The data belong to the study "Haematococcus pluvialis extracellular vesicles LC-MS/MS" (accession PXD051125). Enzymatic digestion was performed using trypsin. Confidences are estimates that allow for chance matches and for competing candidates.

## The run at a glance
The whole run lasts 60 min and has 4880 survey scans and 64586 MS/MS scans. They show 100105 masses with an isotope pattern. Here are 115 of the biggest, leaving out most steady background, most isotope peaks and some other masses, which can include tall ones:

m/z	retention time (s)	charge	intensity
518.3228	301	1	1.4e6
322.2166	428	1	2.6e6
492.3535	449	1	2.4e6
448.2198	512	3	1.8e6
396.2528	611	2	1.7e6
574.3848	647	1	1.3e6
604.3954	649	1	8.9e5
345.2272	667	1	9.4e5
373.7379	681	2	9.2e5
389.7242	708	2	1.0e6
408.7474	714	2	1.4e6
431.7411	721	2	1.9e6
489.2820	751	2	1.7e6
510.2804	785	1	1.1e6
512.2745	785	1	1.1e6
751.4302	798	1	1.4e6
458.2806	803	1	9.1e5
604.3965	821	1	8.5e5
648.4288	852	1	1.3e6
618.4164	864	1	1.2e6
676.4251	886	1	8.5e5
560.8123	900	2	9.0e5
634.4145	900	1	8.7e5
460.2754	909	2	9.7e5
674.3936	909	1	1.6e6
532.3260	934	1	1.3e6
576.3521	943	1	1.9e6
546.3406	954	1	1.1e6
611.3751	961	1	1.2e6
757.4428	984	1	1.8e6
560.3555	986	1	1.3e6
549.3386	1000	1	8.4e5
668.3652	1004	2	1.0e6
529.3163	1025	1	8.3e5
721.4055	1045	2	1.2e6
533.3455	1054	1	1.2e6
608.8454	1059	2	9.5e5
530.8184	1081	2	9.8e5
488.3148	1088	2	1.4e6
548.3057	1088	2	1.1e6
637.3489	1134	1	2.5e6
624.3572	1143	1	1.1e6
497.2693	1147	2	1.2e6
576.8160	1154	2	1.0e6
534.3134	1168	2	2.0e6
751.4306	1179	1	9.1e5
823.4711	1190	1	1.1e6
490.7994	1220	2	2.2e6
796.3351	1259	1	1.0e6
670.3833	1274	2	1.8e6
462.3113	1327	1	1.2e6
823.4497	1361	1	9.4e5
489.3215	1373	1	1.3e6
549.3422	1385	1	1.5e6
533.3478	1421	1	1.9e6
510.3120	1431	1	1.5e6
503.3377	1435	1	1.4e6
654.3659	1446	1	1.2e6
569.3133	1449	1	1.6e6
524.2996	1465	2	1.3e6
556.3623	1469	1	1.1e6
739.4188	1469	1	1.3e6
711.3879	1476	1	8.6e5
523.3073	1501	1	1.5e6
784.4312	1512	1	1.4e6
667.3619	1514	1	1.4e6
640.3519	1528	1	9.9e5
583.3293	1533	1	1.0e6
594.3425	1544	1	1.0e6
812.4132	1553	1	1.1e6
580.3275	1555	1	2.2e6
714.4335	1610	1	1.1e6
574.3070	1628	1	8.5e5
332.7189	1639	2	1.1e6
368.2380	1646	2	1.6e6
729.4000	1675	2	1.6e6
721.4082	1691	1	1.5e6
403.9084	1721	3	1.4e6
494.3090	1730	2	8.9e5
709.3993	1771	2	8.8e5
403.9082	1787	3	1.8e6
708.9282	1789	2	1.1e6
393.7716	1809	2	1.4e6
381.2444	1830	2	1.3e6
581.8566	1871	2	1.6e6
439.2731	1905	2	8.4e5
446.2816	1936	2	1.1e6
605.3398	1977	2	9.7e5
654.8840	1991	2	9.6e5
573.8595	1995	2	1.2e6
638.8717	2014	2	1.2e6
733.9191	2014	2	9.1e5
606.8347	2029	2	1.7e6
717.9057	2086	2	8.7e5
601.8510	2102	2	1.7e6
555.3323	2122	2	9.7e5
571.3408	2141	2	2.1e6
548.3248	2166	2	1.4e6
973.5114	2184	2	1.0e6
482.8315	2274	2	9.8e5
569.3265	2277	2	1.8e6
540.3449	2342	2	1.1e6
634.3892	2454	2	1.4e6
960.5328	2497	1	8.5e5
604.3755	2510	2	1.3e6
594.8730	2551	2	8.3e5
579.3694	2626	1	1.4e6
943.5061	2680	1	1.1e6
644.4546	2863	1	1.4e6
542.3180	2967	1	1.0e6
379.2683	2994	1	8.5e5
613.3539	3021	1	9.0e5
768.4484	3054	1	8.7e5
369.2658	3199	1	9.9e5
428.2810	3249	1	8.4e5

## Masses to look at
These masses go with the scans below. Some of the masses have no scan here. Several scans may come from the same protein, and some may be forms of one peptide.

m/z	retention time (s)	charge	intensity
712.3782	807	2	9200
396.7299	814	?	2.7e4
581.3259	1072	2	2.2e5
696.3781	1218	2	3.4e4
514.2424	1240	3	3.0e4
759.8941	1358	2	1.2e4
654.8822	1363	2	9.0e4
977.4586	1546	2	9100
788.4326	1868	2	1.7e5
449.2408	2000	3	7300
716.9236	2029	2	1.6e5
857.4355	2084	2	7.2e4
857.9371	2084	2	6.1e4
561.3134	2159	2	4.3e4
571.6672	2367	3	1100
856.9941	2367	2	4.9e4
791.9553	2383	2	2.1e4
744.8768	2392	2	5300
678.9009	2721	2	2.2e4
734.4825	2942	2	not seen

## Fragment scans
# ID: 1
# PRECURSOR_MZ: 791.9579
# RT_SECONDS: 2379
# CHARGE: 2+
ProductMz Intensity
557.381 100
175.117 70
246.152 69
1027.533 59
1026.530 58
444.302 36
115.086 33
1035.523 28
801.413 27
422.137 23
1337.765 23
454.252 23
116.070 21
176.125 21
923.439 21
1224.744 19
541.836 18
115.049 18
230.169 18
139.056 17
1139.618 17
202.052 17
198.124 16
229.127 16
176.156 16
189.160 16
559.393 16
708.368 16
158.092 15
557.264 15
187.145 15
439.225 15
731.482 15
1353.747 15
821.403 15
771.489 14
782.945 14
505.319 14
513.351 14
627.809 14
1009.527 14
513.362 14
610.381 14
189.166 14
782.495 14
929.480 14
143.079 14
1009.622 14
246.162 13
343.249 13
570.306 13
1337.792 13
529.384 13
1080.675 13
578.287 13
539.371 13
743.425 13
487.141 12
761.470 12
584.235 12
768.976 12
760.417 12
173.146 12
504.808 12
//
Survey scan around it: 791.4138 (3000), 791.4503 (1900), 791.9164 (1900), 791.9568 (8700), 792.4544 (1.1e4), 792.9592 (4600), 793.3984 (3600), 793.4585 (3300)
Proposed peptide: [TMT6plex]-LTIPQNLAAADAR (99%)
Ion assignments: {"175.117": "y1", "246.152": "y2", "801.413": "y8", "929.480": "y9", "1026.530": "y10", "1139.618": "y11", "570.306": "y11²⁺", "343.249": "b1", "444.302": "b2", "557.381": "b3", "782.495": "b5", "1009.622": "b7", "1080.675": "b8", "1337.765": "b11", "158.092": "y1-NH3", "229.127": "y2-NH3", "557.264": "y6-NH3", "539.371": "b3-H2O", "529.384": "a3", "782.945": "precursor-H2O²⁺", "230.169": "whole tag", "1027.533": "y10 isotope"}

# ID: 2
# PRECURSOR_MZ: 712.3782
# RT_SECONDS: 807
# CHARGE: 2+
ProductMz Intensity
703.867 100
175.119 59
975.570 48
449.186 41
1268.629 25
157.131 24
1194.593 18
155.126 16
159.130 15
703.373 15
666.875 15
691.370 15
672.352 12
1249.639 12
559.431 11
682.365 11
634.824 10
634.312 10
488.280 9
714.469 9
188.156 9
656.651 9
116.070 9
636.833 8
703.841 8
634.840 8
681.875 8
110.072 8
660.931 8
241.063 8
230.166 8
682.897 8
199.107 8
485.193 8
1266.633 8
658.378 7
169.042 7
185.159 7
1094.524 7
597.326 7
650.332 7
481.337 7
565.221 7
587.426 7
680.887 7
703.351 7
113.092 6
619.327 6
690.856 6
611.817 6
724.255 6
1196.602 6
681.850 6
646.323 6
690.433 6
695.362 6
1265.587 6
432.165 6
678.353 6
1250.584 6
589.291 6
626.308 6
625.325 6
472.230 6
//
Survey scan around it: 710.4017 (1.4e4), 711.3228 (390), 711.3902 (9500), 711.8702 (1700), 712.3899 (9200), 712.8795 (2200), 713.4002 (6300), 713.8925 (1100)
Proposed peptide: no reliable match

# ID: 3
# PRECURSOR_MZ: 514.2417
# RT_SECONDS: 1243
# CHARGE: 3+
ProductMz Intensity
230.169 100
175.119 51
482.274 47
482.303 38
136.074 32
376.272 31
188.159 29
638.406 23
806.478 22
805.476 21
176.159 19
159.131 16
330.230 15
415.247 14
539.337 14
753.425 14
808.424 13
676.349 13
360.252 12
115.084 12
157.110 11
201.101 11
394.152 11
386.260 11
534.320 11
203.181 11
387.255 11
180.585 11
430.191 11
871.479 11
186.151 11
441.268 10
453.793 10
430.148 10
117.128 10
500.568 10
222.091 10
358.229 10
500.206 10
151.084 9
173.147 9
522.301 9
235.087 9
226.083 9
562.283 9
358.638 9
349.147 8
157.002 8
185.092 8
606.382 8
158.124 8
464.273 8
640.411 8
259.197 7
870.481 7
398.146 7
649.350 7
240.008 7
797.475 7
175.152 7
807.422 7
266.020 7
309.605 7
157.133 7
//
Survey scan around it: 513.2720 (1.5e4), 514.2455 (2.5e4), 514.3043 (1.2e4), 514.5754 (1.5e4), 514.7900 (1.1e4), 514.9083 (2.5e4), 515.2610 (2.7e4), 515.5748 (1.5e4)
Proposed peptide: unidentified

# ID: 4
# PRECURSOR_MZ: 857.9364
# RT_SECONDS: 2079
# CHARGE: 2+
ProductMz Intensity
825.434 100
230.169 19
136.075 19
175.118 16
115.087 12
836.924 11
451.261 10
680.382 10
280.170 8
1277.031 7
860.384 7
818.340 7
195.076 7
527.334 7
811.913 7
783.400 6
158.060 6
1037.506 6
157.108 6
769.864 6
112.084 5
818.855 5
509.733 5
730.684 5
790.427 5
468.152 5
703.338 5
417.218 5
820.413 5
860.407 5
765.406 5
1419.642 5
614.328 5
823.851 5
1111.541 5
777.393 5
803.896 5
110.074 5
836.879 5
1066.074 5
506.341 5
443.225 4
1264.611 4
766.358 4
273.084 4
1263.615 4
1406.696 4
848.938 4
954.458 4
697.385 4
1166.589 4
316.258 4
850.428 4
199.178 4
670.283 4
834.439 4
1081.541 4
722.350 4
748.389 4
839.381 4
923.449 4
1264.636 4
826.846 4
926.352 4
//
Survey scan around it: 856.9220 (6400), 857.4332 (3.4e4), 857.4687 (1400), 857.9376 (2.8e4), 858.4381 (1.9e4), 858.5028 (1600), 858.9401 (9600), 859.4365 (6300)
Proposed peptide: no reliable match

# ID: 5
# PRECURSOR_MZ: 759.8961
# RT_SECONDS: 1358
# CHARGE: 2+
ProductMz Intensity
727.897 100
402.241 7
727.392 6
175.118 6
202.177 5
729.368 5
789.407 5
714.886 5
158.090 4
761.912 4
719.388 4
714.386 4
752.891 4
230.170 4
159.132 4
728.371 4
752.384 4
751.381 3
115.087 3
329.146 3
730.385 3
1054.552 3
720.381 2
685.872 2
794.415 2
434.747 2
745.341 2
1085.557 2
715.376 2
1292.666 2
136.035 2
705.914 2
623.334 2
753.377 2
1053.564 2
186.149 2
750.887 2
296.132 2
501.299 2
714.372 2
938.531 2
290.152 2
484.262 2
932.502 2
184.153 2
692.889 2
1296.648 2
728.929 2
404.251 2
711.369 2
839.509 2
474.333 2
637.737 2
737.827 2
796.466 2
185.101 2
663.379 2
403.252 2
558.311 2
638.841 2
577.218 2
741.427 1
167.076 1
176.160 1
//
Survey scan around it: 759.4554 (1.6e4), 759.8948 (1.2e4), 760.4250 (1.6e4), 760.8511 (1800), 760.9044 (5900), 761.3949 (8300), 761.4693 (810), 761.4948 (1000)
Proposed peptide: [TMT6plex]-M[Oxidation]GNQIAAADLNR (90%)
Ion assignments: {"175.118": "y1", "402.241": "y3", "730.385": "y7", "1085.557": "y10", "789.407": "b5", "158.090": "y1-NH3", "727.897": "precursor-CH4SO²⁺", "750.887": "precursor-H2O²⁺", "751.381": "precursor-NH3²⁺", "230.170": "whole tag"}

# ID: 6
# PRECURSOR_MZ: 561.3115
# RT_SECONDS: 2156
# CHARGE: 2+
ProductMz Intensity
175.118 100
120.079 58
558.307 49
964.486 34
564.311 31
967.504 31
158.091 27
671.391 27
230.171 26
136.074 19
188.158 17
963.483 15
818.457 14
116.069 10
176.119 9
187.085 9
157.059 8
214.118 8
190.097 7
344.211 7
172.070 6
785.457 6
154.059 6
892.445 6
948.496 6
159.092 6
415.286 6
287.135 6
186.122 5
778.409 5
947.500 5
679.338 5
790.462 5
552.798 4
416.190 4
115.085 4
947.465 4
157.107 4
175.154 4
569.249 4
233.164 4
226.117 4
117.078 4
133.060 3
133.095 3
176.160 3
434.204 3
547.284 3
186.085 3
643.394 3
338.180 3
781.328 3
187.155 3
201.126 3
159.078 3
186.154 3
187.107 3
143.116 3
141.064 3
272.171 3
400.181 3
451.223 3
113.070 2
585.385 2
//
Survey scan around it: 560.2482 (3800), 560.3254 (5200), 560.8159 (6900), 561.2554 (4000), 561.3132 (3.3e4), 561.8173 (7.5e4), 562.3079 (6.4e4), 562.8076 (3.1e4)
Proposed peptide: [TMT6plex]-NVDLFER (99%)
Ion assignments: {"175.118": "y1", "451.223": "y3", "564.311": "y4", "679.338": "y5", "778.409": "y6", "344.211": "b1", "558.307": "b3", "671.391": "b4", "818.457": "b5", "947.500": "b6", "157.107": "y1-H2O", "158.091": "y1-NH3", "287.135": "y2-NH3", "434.204": "y3-NH3", "547.284": "y4-NH3", "415.286": "a2", "643.394": "a4", "790.462": "a5", "552.798": "precursor-NH3²⁺", "120.079": "imm F", "230.171": "whole tag", "159.092": "y1-NH3 isotope", "948.496": "b6 isotope"}

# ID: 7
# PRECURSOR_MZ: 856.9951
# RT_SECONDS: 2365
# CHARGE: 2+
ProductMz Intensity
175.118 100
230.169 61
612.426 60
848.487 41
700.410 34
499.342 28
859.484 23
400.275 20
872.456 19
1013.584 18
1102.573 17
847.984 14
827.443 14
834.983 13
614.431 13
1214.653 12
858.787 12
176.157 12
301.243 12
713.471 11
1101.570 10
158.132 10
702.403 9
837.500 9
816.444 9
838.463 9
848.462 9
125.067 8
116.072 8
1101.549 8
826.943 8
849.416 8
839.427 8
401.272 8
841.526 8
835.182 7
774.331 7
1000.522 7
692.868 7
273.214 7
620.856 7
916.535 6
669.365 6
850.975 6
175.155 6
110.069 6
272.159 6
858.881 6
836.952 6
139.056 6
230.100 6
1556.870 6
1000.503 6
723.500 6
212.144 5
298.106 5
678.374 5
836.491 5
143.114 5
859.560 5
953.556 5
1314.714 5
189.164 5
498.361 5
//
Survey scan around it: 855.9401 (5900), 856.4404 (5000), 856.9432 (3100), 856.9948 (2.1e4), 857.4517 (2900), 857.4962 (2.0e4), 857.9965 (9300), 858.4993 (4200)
Proposed peptide: [TMT6plex]-VAVLTQGDNLNIAR (99%)
Ion assignments: {"175.118": "y1", "700.410": "y6", "872.456": "y8", "1000.522": "y9", "1101.570": "y10", "1214.653": "y11", "692.868": "y13²⁺", "400.275": "b2", "499.342": "b3", "612.426": "b4", "713.471": "b5", "841.526": "b6", "1013.584": "b8", "301.243": "a1", "847.984": "precursor-H2O²⁺", "848.487": "precursor-NH3²⁺", "230.169": "whole tag"}

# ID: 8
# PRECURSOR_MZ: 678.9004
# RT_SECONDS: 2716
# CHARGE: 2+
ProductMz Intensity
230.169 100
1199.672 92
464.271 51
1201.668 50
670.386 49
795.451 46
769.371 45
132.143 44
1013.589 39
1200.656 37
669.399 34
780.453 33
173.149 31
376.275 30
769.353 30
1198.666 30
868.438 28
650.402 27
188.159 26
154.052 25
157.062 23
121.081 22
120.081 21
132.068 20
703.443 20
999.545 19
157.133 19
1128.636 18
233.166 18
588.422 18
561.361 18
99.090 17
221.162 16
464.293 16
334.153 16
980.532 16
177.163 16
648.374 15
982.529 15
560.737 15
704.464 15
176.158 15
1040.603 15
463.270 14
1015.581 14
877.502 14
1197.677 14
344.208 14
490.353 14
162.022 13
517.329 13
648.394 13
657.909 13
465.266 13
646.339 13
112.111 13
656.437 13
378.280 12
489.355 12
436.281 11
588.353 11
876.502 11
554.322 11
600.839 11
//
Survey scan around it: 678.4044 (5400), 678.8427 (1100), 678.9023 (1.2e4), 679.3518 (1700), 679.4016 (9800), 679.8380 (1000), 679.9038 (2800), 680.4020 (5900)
Proposed peptide: [TMT6plex]-NFYDVLK[TMT6plex] (98%)
Ion assignments: {"376.275": "y1", "489.355": "y2", "588.422": "y3", "703.443": "y4", "1013.589": "y6", "344.208": "b1", "769.371": "b4", "868.438": "b5", "670.386": "precursor-NH3²⁺", "120.081": "imm F", "230.169": "whole tag"}

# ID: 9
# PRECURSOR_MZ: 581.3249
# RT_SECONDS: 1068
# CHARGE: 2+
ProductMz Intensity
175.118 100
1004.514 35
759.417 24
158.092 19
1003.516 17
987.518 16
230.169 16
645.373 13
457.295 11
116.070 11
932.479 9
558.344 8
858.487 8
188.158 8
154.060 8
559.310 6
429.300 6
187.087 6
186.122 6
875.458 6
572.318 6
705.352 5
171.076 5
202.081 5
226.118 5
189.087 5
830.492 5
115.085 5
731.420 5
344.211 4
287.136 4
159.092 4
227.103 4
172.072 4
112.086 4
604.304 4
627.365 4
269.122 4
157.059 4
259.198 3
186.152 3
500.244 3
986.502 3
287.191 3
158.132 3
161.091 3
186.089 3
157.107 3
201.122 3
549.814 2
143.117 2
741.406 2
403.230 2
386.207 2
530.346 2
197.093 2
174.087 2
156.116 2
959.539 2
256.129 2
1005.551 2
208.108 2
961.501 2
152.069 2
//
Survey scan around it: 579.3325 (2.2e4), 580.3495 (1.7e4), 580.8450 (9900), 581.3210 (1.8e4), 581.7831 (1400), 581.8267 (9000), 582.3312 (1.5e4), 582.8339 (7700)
Proposed peptide: [TMT6plex]-GGLTSNVER (99%)
Ion assignments: {"175.118": "y1", "403.230": "y3", "604.304": "y5", "705.352": "y6", "875.458": "y8", "287.191": "b1", "344.211": "b2", "457.295": "b3", "558.344": "b4", "645.373": "b5", "759.417": "b6", "858.487": "b7", "157.107": "y1-H2O", "158.092": "y1-NH3", "287.136": "y2-NH3", "386.207": "y3-NH3", "500.244": "y4-NH3", "627.365": "b5-H2O", "741.406": "b6-H2O", "259.198": "a1", "429.300": "a3", "530.346": "a4", "731.420": "a6", "830.492": "a7", "572.318": "precursor-H2O²⁺", "161.091": "internal TS-CO", "171.076": "internal TS-H2O", "174.087": "internal SN-CO", "189.087": "internal TS", "202.081": "internal SN", "112.086": "imm R-NH3", "230.169": "whole tag"}

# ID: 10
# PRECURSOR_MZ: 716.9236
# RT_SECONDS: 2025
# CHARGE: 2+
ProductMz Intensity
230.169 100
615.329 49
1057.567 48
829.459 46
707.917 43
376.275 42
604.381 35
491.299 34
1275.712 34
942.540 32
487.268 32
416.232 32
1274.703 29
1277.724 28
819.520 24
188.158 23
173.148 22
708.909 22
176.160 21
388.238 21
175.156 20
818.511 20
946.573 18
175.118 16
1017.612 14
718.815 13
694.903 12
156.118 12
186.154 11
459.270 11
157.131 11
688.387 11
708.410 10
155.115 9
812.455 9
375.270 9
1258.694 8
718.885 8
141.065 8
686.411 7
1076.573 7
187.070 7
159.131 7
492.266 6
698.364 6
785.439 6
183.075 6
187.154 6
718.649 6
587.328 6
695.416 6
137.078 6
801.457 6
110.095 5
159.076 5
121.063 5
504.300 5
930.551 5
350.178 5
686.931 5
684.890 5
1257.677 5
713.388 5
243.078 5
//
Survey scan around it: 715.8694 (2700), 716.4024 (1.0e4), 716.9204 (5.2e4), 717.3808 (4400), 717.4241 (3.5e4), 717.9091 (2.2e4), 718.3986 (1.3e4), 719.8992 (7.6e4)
Proposed peptide: [TMT6plex]-GEAQTLLDK[TMT6plex] (99%)
Ion assignments: {"376.275": "y1", "491.299": "y2", "604.381": "y3", "818.511": "y5", "946.573": "y6", "1017.612": "y7", "416.232": "b2", "487.268": "b3", "615.329": "b4", "829.459": "b6", "942.540": "b7", "1057.567": "b8", "698.364": "b5-H2O", "388.238": "a2", "459.270": "a3", "587.328": "a4", "801.457": "a6", "707.917": "precursor-H2O²⁺", "708.410": "precursor-NH3²⁺", "230.169": "whole tag"}

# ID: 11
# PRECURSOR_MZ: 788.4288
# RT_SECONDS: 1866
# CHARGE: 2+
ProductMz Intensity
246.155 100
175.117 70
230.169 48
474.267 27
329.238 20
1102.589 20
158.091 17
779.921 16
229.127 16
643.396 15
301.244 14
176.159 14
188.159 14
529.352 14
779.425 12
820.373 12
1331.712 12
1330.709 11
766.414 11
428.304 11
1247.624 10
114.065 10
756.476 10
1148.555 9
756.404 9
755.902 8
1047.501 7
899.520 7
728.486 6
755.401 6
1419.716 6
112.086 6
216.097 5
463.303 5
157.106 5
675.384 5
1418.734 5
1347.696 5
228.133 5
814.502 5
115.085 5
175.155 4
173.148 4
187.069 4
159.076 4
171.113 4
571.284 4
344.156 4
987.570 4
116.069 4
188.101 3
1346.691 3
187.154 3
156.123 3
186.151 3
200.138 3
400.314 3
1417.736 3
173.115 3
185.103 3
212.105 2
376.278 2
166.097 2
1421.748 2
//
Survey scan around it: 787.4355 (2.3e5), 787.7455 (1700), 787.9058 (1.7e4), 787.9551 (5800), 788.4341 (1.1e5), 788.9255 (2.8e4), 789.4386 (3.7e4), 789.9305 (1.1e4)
Proposed peptide: [TMT6plex]-VVTNLGSSDIDAR (99%)
Ion assignments: {"175.117": "y1", "246.155": "y2", "474.267": "y4", "820.373": "y8", "1047.501": "y10", "1148.555": "y11", "1247.624": "y12", "329.238": "b1", "428.304": "b2", "529.352": "b3", "643.396": "b4", "756.476": "b5", "987.570": "b8", "1102.589": "b9", "1330.709": "b11", "157.106": "y1-H2O", "158.091": "y1-NH3", "229.127": "y2-NH3", "344.156": "y3-NH3", "571.284": "y5-H2O", "301.244": "a1", "400.314": "a2", "728.486": "a5", "779.425": "precursor-H2O²⁺", "779.921": "precursor-NH3²⁺", "159.076": "internal DA-CO", "171.113": "internal LG", "187.069": "internal DA", "188.101": "internal TN-CO", "200.138": "internal NL-CO", "216.097": "internal TN", "228.133": "internal NL", "112.086": "imm R-NH3", "230.169": "whole tag", "1331.712": "b11 isotope"}

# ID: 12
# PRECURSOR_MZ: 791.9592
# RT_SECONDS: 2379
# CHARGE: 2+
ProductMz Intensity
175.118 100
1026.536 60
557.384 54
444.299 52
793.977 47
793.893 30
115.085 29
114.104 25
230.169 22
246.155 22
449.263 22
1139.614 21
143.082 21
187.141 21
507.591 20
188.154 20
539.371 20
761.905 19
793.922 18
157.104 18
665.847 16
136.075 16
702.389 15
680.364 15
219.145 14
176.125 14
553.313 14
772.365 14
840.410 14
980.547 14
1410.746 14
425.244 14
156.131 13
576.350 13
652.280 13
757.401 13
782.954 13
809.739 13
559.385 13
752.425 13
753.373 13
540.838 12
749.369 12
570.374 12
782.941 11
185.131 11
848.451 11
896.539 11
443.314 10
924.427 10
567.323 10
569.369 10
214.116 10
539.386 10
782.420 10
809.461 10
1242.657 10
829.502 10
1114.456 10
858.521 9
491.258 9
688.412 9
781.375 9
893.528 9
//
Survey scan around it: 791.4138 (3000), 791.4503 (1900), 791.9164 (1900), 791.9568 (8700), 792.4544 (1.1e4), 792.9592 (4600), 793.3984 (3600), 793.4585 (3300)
The same precursor as scan 1 and at about the same time. Recurring here: that scan's b2, b3, y1, y2, y10 and y11.
Proposed peptide: [TMT6plex]-LTIPQNLAAADAR (90%)
Ion assignments: {"175.118": "y1", "246.155": "y2", "1026.536": "y10", "1139.614": "y11", "444.299": "b2", "557.384": "b3", "896.539": "b6", "539.371": "b3-H2O", "782.954": "precursor-H2O²⁺", "230.169": "whole tag"}

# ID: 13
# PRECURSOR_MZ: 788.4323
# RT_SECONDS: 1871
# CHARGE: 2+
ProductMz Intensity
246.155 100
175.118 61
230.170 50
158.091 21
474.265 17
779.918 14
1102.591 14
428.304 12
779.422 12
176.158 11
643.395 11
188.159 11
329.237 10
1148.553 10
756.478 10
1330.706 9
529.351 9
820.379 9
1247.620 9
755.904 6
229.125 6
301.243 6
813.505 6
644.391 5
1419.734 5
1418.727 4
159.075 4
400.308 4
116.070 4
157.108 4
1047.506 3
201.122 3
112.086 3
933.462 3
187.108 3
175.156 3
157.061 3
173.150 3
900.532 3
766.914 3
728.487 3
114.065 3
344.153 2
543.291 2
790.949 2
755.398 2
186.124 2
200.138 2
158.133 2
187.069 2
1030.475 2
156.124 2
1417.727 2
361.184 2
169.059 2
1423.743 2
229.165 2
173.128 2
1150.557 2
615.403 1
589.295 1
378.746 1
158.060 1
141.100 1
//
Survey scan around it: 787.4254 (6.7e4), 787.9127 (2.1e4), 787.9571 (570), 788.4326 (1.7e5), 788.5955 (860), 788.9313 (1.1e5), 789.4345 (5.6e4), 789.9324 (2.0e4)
The same precursor as scan 11 and at about the same time. The peaks in common include that scan's b11, y1, y2, y4, y8, y10, y11 and y12.
Proposed peptide: [TMT6plex]-VVTNLGSSDIDAR (99%)
Ion assignments: {"175.118": "y1", "246.155": "y2", "361.184": "y3", "474.265": "y4", "589.295": "y5", "820.379": "y8", "933.462": "y9", "1047.506": "y10", "1148.553": "y11", "1247.620": "y12", "329.237": "b1", "428.304": "b2", "529.351": "b3", "643.395": "b4", "756.478": "b5", "813.505": "b6", "900.532": "b7", "1102.591": "b9", "1330.706": "b11", "157.108": "y1-H2O", "158.091": "y1-NH3", "344.153": "y3-NH3", "1030.475": "y10-NH3", "301.243": "a1", "400.308": "a2", "615.403": "a4", "728.487": "a5", "779.422": "precursor-H2O²⁺", "779.918": "precursor-NH3²⁺", "159.075": "internal DA-CO", "173.128": "internal VT-CO", "187.069": "internal DA", "201.122": "internal VT", "112.086": "imm R-NH3", "230.170": "whole tag"}

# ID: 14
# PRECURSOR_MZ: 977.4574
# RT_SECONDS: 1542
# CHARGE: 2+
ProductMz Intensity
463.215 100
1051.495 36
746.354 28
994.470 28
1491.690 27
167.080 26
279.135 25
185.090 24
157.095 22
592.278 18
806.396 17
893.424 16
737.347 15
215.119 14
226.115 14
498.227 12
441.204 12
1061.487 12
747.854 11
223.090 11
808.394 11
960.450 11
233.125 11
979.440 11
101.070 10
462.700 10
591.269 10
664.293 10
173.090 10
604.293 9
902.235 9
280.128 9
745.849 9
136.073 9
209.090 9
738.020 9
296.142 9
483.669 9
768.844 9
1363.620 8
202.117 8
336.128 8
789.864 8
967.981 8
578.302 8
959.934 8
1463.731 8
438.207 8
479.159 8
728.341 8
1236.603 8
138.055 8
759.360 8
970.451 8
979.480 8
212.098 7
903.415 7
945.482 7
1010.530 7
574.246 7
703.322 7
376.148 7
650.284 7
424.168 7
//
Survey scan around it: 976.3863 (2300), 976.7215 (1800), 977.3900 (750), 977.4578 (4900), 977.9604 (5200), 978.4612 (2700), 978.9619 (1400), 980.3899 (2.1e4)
Proposed peptide: [TMT6plex]-AYNNNSTGPSQQPSPY (99%)
Ion assignments: {"279.135": "y2", "463.215": "y4", "591.269": "y5", "903.415": "y8", "960.450": "y9", "1061.487": "y10", "578.302": "b3", "806.396": "b5", "893.424": "b6", "994.470": "b7", "1051.495": "b8", "1363.620": "b11", "1491.690": "b12", "574.246": "y5-NH3", "441.204": "internal PSQQ", "101.070": "imm Q", "136.073": "imm Y"}

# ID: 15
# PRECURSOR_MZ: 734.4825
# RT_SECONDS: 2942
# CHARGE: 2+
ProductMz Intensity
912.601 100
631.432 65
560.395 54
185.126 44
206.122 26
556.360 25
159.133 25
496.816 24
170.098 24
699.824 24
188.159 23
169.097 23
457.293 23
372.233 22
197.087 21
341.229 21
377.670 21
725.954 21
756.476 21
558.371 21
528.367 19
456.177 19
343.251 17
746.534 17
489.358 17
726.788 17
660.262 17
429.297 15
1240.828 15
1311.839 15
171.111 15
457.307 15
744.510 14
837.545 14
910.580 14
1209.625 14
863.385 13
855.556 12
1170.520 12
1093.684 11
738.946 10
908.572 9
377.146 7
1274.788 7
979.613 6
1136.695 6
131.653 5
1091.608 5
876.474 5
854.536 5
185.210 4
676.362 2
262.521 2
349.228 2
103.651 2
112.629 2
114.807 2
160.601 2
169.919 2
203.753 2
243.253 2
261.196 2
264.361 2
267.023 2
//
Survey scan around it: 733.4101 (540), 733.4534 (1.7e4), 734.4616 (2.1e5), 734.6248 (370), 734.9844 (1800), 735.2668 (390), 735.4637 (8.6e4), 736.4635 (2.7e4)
Proposed peptide: [TMT6plex]-INVPALAAIK[TMT6plex] (99%)
Ion assignments: {"489.358": "y2", "560.395": "y3", "631.432": "y4", "744.510": "y5", "912.601": "y7", "343.251": "b1", "457.293": "b2", "556.360": "b3", "837.545": "b6", "908.572": "b7", "979.613": "b8", "429.297": "a2", "528.367": "a3"}

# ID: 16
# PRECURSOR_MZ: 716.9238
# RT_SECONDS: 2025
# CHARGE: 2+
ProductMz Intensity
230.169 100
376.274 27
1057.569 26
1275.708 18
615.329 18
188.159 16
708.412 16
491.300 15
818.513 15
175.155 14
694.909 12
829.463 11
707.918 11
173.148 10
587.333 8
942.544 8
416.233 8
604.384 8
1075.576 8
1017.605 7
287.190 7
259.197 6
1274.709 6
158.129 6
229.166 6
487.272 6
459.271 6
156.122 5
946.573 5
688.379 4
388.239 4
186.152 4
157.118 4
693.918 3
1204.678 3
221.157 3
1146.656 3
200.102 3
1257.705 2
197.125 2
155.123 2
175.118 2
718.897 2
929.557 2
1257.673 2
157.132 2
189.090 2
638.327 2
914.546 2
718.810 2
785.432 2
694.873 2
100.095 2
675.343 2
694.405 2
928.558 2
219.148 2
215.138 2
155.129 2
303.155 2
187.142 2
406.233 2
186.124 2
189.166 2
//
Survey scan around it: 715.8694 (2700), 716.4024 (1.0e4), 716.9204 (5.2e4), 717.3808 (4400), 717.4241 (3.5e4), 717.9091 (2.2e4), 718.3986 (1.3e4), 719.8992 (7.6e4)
Same precursor as scan 10 and at about the same time. The peaks in common include that scan's b7, b8, y1, y2, y3, y5, y6 and y7.
Proposed peptide: [TMT6plex]-GEAQTLLDK[TMT6plex] (99%)
Ion assignments: {"376.274": "y1", "491.300": "y2", "604.384": "y3", "818.513": "y5", "946.573": "y6", "1017.605": "y7", "1146.656": "y8", "287.190": "b1", "416.233": "b2", "487.272": "b3", "615.329": "b4", "829.463": "b6", "942.544": "b7", "1057.569": "b8", "928.558": "y6-H2O", "929.557": "y6-NH3", "259.197": "a1", "388.239": "a2", "459.271": "a3", "587.333": "a4", "914.546": "a7", "707.918": "precursor-H2O²⁺", "708.412": "precursor-NH3²⁺", "187.142": "internal TL-CO", "200.102": "internal AQ", "215.138": "internal TL", "230.169": "whole tag"}

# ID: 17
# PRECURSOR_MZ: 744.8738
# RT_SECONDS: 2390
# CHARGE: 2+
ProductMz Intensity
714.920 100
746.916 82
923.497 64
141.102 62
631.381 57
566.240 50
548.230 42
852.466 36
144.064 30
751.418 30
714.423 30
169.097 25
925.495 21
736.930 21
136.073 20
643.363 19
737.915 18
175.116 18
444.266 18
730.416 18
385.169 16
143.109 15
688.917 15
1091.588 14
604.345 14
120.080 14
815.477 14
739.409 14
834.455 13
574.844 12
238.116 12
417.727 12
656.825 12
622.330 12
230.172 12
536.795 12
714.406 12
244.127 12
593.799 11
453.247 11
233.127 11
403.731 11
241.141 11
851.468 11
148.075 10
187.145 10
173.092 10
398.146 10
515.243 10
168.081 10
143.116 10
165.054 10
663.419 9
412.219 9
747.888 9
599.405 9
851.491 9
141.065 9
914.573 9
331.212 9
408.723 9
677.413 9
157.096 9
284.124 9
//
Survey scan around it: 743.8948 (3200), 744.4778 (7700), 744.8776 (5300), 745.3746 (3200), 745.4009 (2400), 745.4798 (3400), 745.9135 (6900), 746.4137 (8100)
Proposed peptide: [TMT6plex]-SSVTFTAPADTY (70%)
Ion assignments: {"398.146": "y3", "566.240": "y5", "604.345": "b4", "751.418": "b5", "852.466": "b6", "923.497": "b7", "1091.588": "b9", "548.230": "y5-H2O", "834.455": "b6-H2O", "284.124": "internal PAD", "385.169": "internal PADT", "120.080": "imm F", "136.073": "imm Y"}

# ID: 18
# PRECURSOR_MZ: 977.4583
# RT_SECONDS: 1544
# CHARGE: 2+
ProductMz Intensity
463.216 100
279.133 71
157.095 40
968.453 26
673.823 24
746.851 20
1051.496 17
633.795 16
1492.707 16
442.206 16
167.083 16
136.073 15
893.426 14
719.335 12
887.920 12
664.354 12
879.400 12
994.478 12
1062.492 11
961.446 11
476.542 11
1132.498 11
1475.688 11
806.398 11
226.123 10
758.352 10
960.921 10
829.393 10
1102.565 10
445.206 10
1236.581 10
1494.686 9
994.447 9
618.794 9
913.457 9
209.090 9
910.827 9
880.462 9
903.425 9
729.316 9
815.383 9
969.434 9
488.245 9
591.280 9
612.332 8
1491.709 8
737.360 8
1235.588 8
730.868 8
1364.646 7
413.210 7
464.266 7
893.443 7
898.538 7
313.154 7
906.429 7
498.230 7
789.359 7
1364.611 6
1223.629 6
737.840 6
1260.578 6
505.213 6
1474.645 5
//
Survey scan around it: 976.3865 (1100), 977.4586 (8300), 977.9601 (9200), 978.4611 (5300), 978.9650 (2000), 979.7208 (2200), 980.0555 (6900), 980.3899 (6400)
The same precursor as scan 14 and at about the same time. Recurring here: that scan's b6, b7, b8, b12, y2, y4, y5 and y8.
Proposed peptide: [TMT6plex]-AYNNNSTGPSQQPSPY (99%)
Ion assignments: {"279.133": "y2", "463.216": "y4", "591.280": "y5", "719.335": "y6", "903.425": "y8", "464.266": "b2", "806.398": "b5", "893.426": "b6", "994.478": "b7", "1051.496": "b8", "1235.588": "b10", "1491.709": "b12", "445.206": "y4-H2O", "789.359": "b5-NH3", "968.453": "precursor-H2O²⁺", "136.073": "imm Y", "1236.581": "b10 isotope"}

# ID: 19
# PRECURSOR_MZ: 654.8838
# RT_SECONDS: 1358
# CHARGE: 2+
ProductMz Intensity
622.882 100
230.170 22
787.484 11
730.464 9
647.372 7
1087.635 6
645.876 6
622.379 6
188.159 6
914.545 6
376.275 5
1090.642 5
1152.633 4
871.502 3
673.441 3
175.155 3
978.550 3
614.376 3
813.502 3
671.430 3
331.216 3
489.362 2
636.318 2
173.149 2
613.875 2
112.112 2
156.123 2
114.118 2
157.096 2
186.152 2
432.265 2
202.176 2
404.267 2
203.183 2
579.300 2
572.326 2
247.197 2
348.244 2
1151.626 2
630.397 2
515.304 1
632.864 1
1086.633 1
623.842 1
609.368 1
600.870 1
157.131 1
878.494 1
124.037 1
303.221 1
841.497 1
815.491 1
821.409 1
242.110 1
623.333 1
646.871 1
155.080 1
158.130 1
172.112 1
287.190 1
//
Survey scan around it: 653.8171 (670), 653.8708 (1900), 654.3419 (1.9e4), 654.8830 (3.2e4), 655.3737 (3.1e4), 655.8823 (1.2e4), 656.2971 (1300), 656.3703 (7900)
Proposed peptide: [TMT6plex]-TTM[Oxidation]GPSLK[TMT6plex] (80%)
Ion assignments: {"376.275": "y1", "489.362": "y2", "673.441": "y4", "730.464": "y5", "978.550": "y7", "331.216": "b1", "432.265": "b2", "579.300": "b3", "636.318": "b4", "813.502": "y6-CH4SO", "914.545": "y7-CH4SO", "515.304": "b3-CH4SO", "572.326": "b4-CH4SO", "303.221": "a1", "404.267": "a2", "622.882": "precursor-CH4SO²⁺", "645.876": "precursor-H2O²⁺", "230.170": "whole tag"}

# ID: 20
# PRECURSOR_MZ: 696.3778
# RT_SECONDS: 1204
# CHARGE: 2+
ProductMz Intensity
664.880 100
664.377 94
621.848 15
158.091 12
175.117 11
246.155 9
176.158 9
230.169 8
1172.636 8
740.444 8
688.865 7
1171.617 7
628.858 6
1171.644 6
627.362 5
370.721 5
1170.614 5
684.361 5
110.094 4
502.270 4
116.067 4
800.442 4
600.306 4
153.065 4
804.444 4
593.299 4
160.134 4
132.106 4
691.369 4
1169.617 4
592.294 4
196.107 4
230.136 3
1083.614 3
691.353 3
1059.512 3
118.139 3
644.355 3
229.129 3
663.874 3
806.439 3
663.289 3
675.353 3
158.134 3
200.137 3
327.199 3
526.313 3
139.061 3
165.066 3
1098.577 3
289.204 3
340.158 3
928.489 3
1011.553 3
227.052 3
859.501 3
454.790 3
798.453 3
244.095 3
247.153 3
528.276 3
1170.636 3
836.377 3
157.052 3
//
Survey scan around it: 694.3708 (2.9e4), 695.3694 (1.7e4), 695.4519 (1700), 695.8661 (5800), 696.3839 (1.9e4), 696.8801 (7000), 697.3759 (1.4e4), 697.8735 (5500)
Proposed peptide: [TMT6plex]-SM[Oxidation]QVIVNEAR (90%)
Ion assignments: {"175.117": "y1", "246.155": "y2", "592.294": "b3", "691.369": "b4", "804.444": "b5", "158.091": "y1-NH3", "229.129": "y2-NH3", "684.361": "y6-NH3", "1011.553": "y9-CH4SO", "627.362": "b4-CH4SO", "740.444": "b5-CH4SO", "289.204": "a1", "664.377": "precursor-CH4SO²⁺", "230.169": "whole tag", "664.880": "precursor-CH4SO²⁺ isotope"}

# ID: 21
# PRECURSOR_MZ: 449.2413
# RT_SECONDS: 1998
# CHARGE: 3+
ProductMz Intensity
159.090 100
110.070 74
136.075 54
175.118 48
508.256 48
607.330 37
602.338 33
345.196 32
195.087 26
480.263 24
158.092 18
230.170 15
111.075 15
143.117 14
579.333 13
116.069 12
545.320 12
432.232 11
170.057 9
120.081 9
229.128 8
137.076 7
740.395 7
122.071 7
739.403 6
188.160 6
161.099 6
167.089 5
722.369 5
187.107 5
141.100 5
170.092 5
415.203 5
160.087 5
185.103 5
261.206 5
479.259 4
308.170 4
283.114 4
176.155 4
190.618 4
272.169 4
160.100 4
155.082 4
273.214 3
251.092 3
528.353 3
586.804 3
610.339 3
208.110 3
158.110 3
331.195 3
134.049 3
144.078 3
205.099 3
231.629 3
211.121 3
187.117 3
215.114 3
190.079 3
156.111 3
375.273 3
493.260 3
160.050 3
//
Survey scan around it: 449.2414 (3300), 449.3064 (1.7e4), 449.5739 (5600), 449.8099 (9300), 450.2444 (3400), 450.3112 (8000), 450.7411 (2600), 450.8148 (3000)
Proposed peptide: [TMT6plex]-DYVHGIWAR (85%)
Ion assignments: {"175.118": "y1", "432.232": "y3", "545.320": "y4", "602.338": "y5", "739.403": "y6", "345.196": "b1", "508.256": "b2", "607.330": "b3", "158.092": "y1-NH3", "229.128": "y2-NH3", "415.203": "y3-NH3", "208.110": "y3-NH3²⁺", "722.369": "y6-NH3", "480.263": "a2", "579.333": "a3", "195.087": "internal HG", "308.170": "internal HGI", "110.070": "imm H", "136.075": "imm Y", "159.090": "imm W", "230.170": "whole tag", "111.075": "imm H isotope", "137.076": "imm Y isotope"}

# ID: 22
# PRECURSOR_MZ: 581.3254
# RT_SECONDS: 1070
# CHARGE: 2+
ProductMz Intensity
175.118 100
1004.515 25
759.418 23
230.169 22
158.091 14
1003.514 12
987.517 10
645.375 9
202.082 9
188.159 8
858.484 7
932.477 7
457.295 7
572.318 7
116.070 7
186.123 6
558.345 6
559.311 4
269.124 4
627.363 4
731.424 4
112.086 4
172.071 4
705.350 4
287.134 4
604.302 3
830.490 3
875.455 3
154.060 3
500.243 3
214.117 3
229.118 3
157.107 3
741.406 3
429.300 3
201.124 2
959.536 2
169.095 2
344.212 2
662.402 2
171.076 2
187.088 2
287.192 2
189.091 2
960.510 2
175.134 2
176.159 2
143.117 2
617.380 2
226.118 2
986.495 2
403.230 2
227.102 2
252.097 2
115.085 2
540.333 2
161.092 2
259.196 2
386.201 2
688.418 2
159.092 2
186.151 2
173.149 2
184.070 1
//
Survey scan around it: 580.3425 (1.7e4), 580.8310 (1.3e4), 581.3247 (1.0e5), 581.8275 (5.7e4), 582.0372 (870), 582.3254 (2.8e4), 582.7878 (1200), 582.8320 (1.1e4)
Same precursor as scan 9 and at about the same time. The peaks in common include that scan's b5, b6, b7, y1, y3, y5, y6 and y8.
Proposed peptide: [TMT6plex]-GGLTSNVER (99%)
Ion assignments: {"175.118": "y1", "403.230": "y3", "604.302": "y5", "705.350": "y6", "875.455": "y8", "287.192": "b1", "344.212": "b2", "457.295": "b3", "558.345": "b4", "645.375": "b5", "759.418": "b6", "858.484": "b7", "157.107": "y1-H2O", "158.091": "y1-NH3", "287.134": "y2-NH3", "386.201": "y3-NH3", "500.243": "y4-NH3", "540.333": "b4-H2O", "627.363": "b5-H2O", "741.406": "b6-H2O", "259.196": "a1", "429.300": "a3", "617.380": "a5", "731.424": "a6", "830.490": "a7", "572.318": "precursor-H2O²⁺", "184.070": "internal SN-H2O", "186.123": "internal NV-CO", "201.124": "internal VE-CO", "202.082": "internal SN", "214.117": "internal NV", "229.118": "internal VE", "112.086": "imm R-NH3", "230.169": "whole tag", "159.092": "y1-NH3 isotope"}

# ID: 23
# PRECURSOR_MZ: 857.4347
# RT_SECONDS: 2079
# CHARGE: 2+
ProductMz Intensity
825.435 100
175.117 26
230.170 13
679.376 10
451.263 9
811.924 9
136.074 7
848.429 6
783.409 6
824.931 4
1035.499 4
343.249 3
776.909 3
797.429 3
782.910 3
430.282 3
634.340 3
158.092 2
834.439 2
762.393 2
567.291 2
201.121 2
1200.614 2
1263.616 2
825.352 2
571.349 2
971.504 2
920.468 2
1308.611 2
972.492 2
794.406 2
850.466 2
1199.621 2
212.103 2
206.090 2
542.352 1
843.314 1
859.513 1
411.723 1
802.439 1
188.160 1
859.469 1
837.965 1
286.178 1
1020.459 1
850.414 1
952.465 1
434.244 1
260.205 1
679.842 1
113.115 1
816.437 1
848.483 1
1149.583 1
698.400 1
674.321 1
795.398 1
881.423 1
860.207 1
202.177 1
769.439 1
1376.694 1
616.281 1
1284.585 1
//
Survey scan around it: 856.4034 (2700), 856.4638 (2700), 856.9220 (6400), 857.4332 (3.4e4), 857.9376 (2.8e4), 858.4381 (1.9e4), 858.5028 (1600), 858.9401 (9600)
Proposed peptide: [TMT6plex]-LSGM[Oxidation]QASDIDIYR (99%)
Ion assignments: {"175.117": "y1", "451.263": "y3", "679.376": "y5", "794.406": "y6", "881.423": "y7", "952.465": "y8", "1284.585": "y11", "343.249": "b1", "430.282": "b2", "634.340": "b4", "762.393": "b5", "920.468": "b7", "1035.499": "b8", "1263.616": "b10", "1376.694": "b11", "158.092": "y1-NH3", "434.244": "y3-NH3", "698.400": "b5-CH4SO", "769.439": "b6-CH4SO", "825.435": "precursor-CH4SO²⁺", "848.429": "precursor-H2O²⁺", "136.074": "imm Y", "230.170": "whole tag"}

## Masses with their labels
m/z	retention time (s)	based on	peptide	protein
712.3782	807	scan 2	unknown	-
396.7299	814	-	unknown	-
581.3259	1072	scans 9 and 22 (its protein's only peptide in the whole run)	[TMT6plex]-GGLTSNVER	TPT domain-containing protein (A0A699Z837) (rests on one peptide)
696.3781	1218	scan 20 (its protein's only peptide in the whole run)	[TMT6plex]-SM[Oxidation]QVIVNEAR	Uncharacterized protein (A0A699YKP4) (rests on one peptide)
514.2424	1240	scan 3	unknown	-
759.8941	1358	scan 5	[TMT6plex]-M[Oxidation]GNQIAAADLNR	rpoC1b
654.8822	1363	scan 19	[TMT6plex]-TTM[Oxidation]GPSLK[TMT6plex] (uncertain)	Ribosomal protein (A0A699ZPR7), if the peptide is right
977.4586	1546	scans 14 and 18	[TMT6plex]-AYNNNSTGPSQQPSPY	rpoC1b
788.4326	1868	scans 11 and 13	[TMT6plex]-VVTNLGSSDIDAR	TOG domain-containing protein (A0A699YKQ6)
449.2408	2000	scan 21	[TMT6plex]-DYVHGIWAR	Uncharacterized protein (A0A6A0AD73)
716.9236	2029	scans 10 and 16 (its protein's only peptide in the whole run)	[TMT6plex]-GEAQTLLDK[TMT6plex]	ABC transporter domain-containing protein (A0A699YF23) (rests on one peptide)
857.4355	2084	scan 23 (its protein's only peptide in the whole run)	[TMT6plex]-LSGM[Oxidation]QASDIDIYR	ATP-dependent Clp protease proteolytic subunit (A0A699ZFV1) (rests on one peptide)
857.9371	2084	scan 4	unknown	-
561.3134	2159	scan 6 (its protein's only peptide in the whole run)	[TMT6plex]-NVDLFER	Protein kinase domain-containing protein (A0A699ZQC7) (rests on one peptide)
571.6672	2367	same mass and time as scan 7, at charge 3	[TMT6plex]-VAVLTQGDNLNIAR	Ribosomal protein (A0A699ZPR7)
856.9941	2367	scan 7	[TMT6plex]-VAVLTQGDNLNIAR	Ribosomal protein (A0A699ZPR7)
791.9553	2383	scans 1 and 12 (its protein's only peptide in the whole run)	[TMT6plex]-LTIPQNLAAADAR	Exosome RNA helicase MTR4-like beta-barrel domain-containing protein (A0A699ZXX3) (rests on one peptide)
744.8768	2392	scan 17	[TMT6plex]-SSVTFTAPADTY (uncertain)	Uncharacterized protein (A0A6A0AD73), if the peptide is right
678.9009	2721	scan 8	[TMT6plex]-NFYDVLK[TMT6plex]	rpoC1b
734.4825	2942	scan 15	[TMT6plex]-INVPALAAIK[TMT6plex]	Ribosomal protein (A0A699ZPR7)

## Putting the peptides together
- Scans 5, 8, 14 and 18: 3 peptides of DNA-directed RNA polymerase subunit (rpoC1b, A0A0S2IDC2, Haematococcus lacustris). These scans cover residues 205-216 and 513-535 of its 673 residues.
- Scans 7 and 15: 2 peptides of Ribosomal protein (HaLaN_17870, A0A699ZPR7, Haematococcus lacustris). These scans cover residues 66-79 and 215-224 of its 228 residues. Scan 19 may belong here too.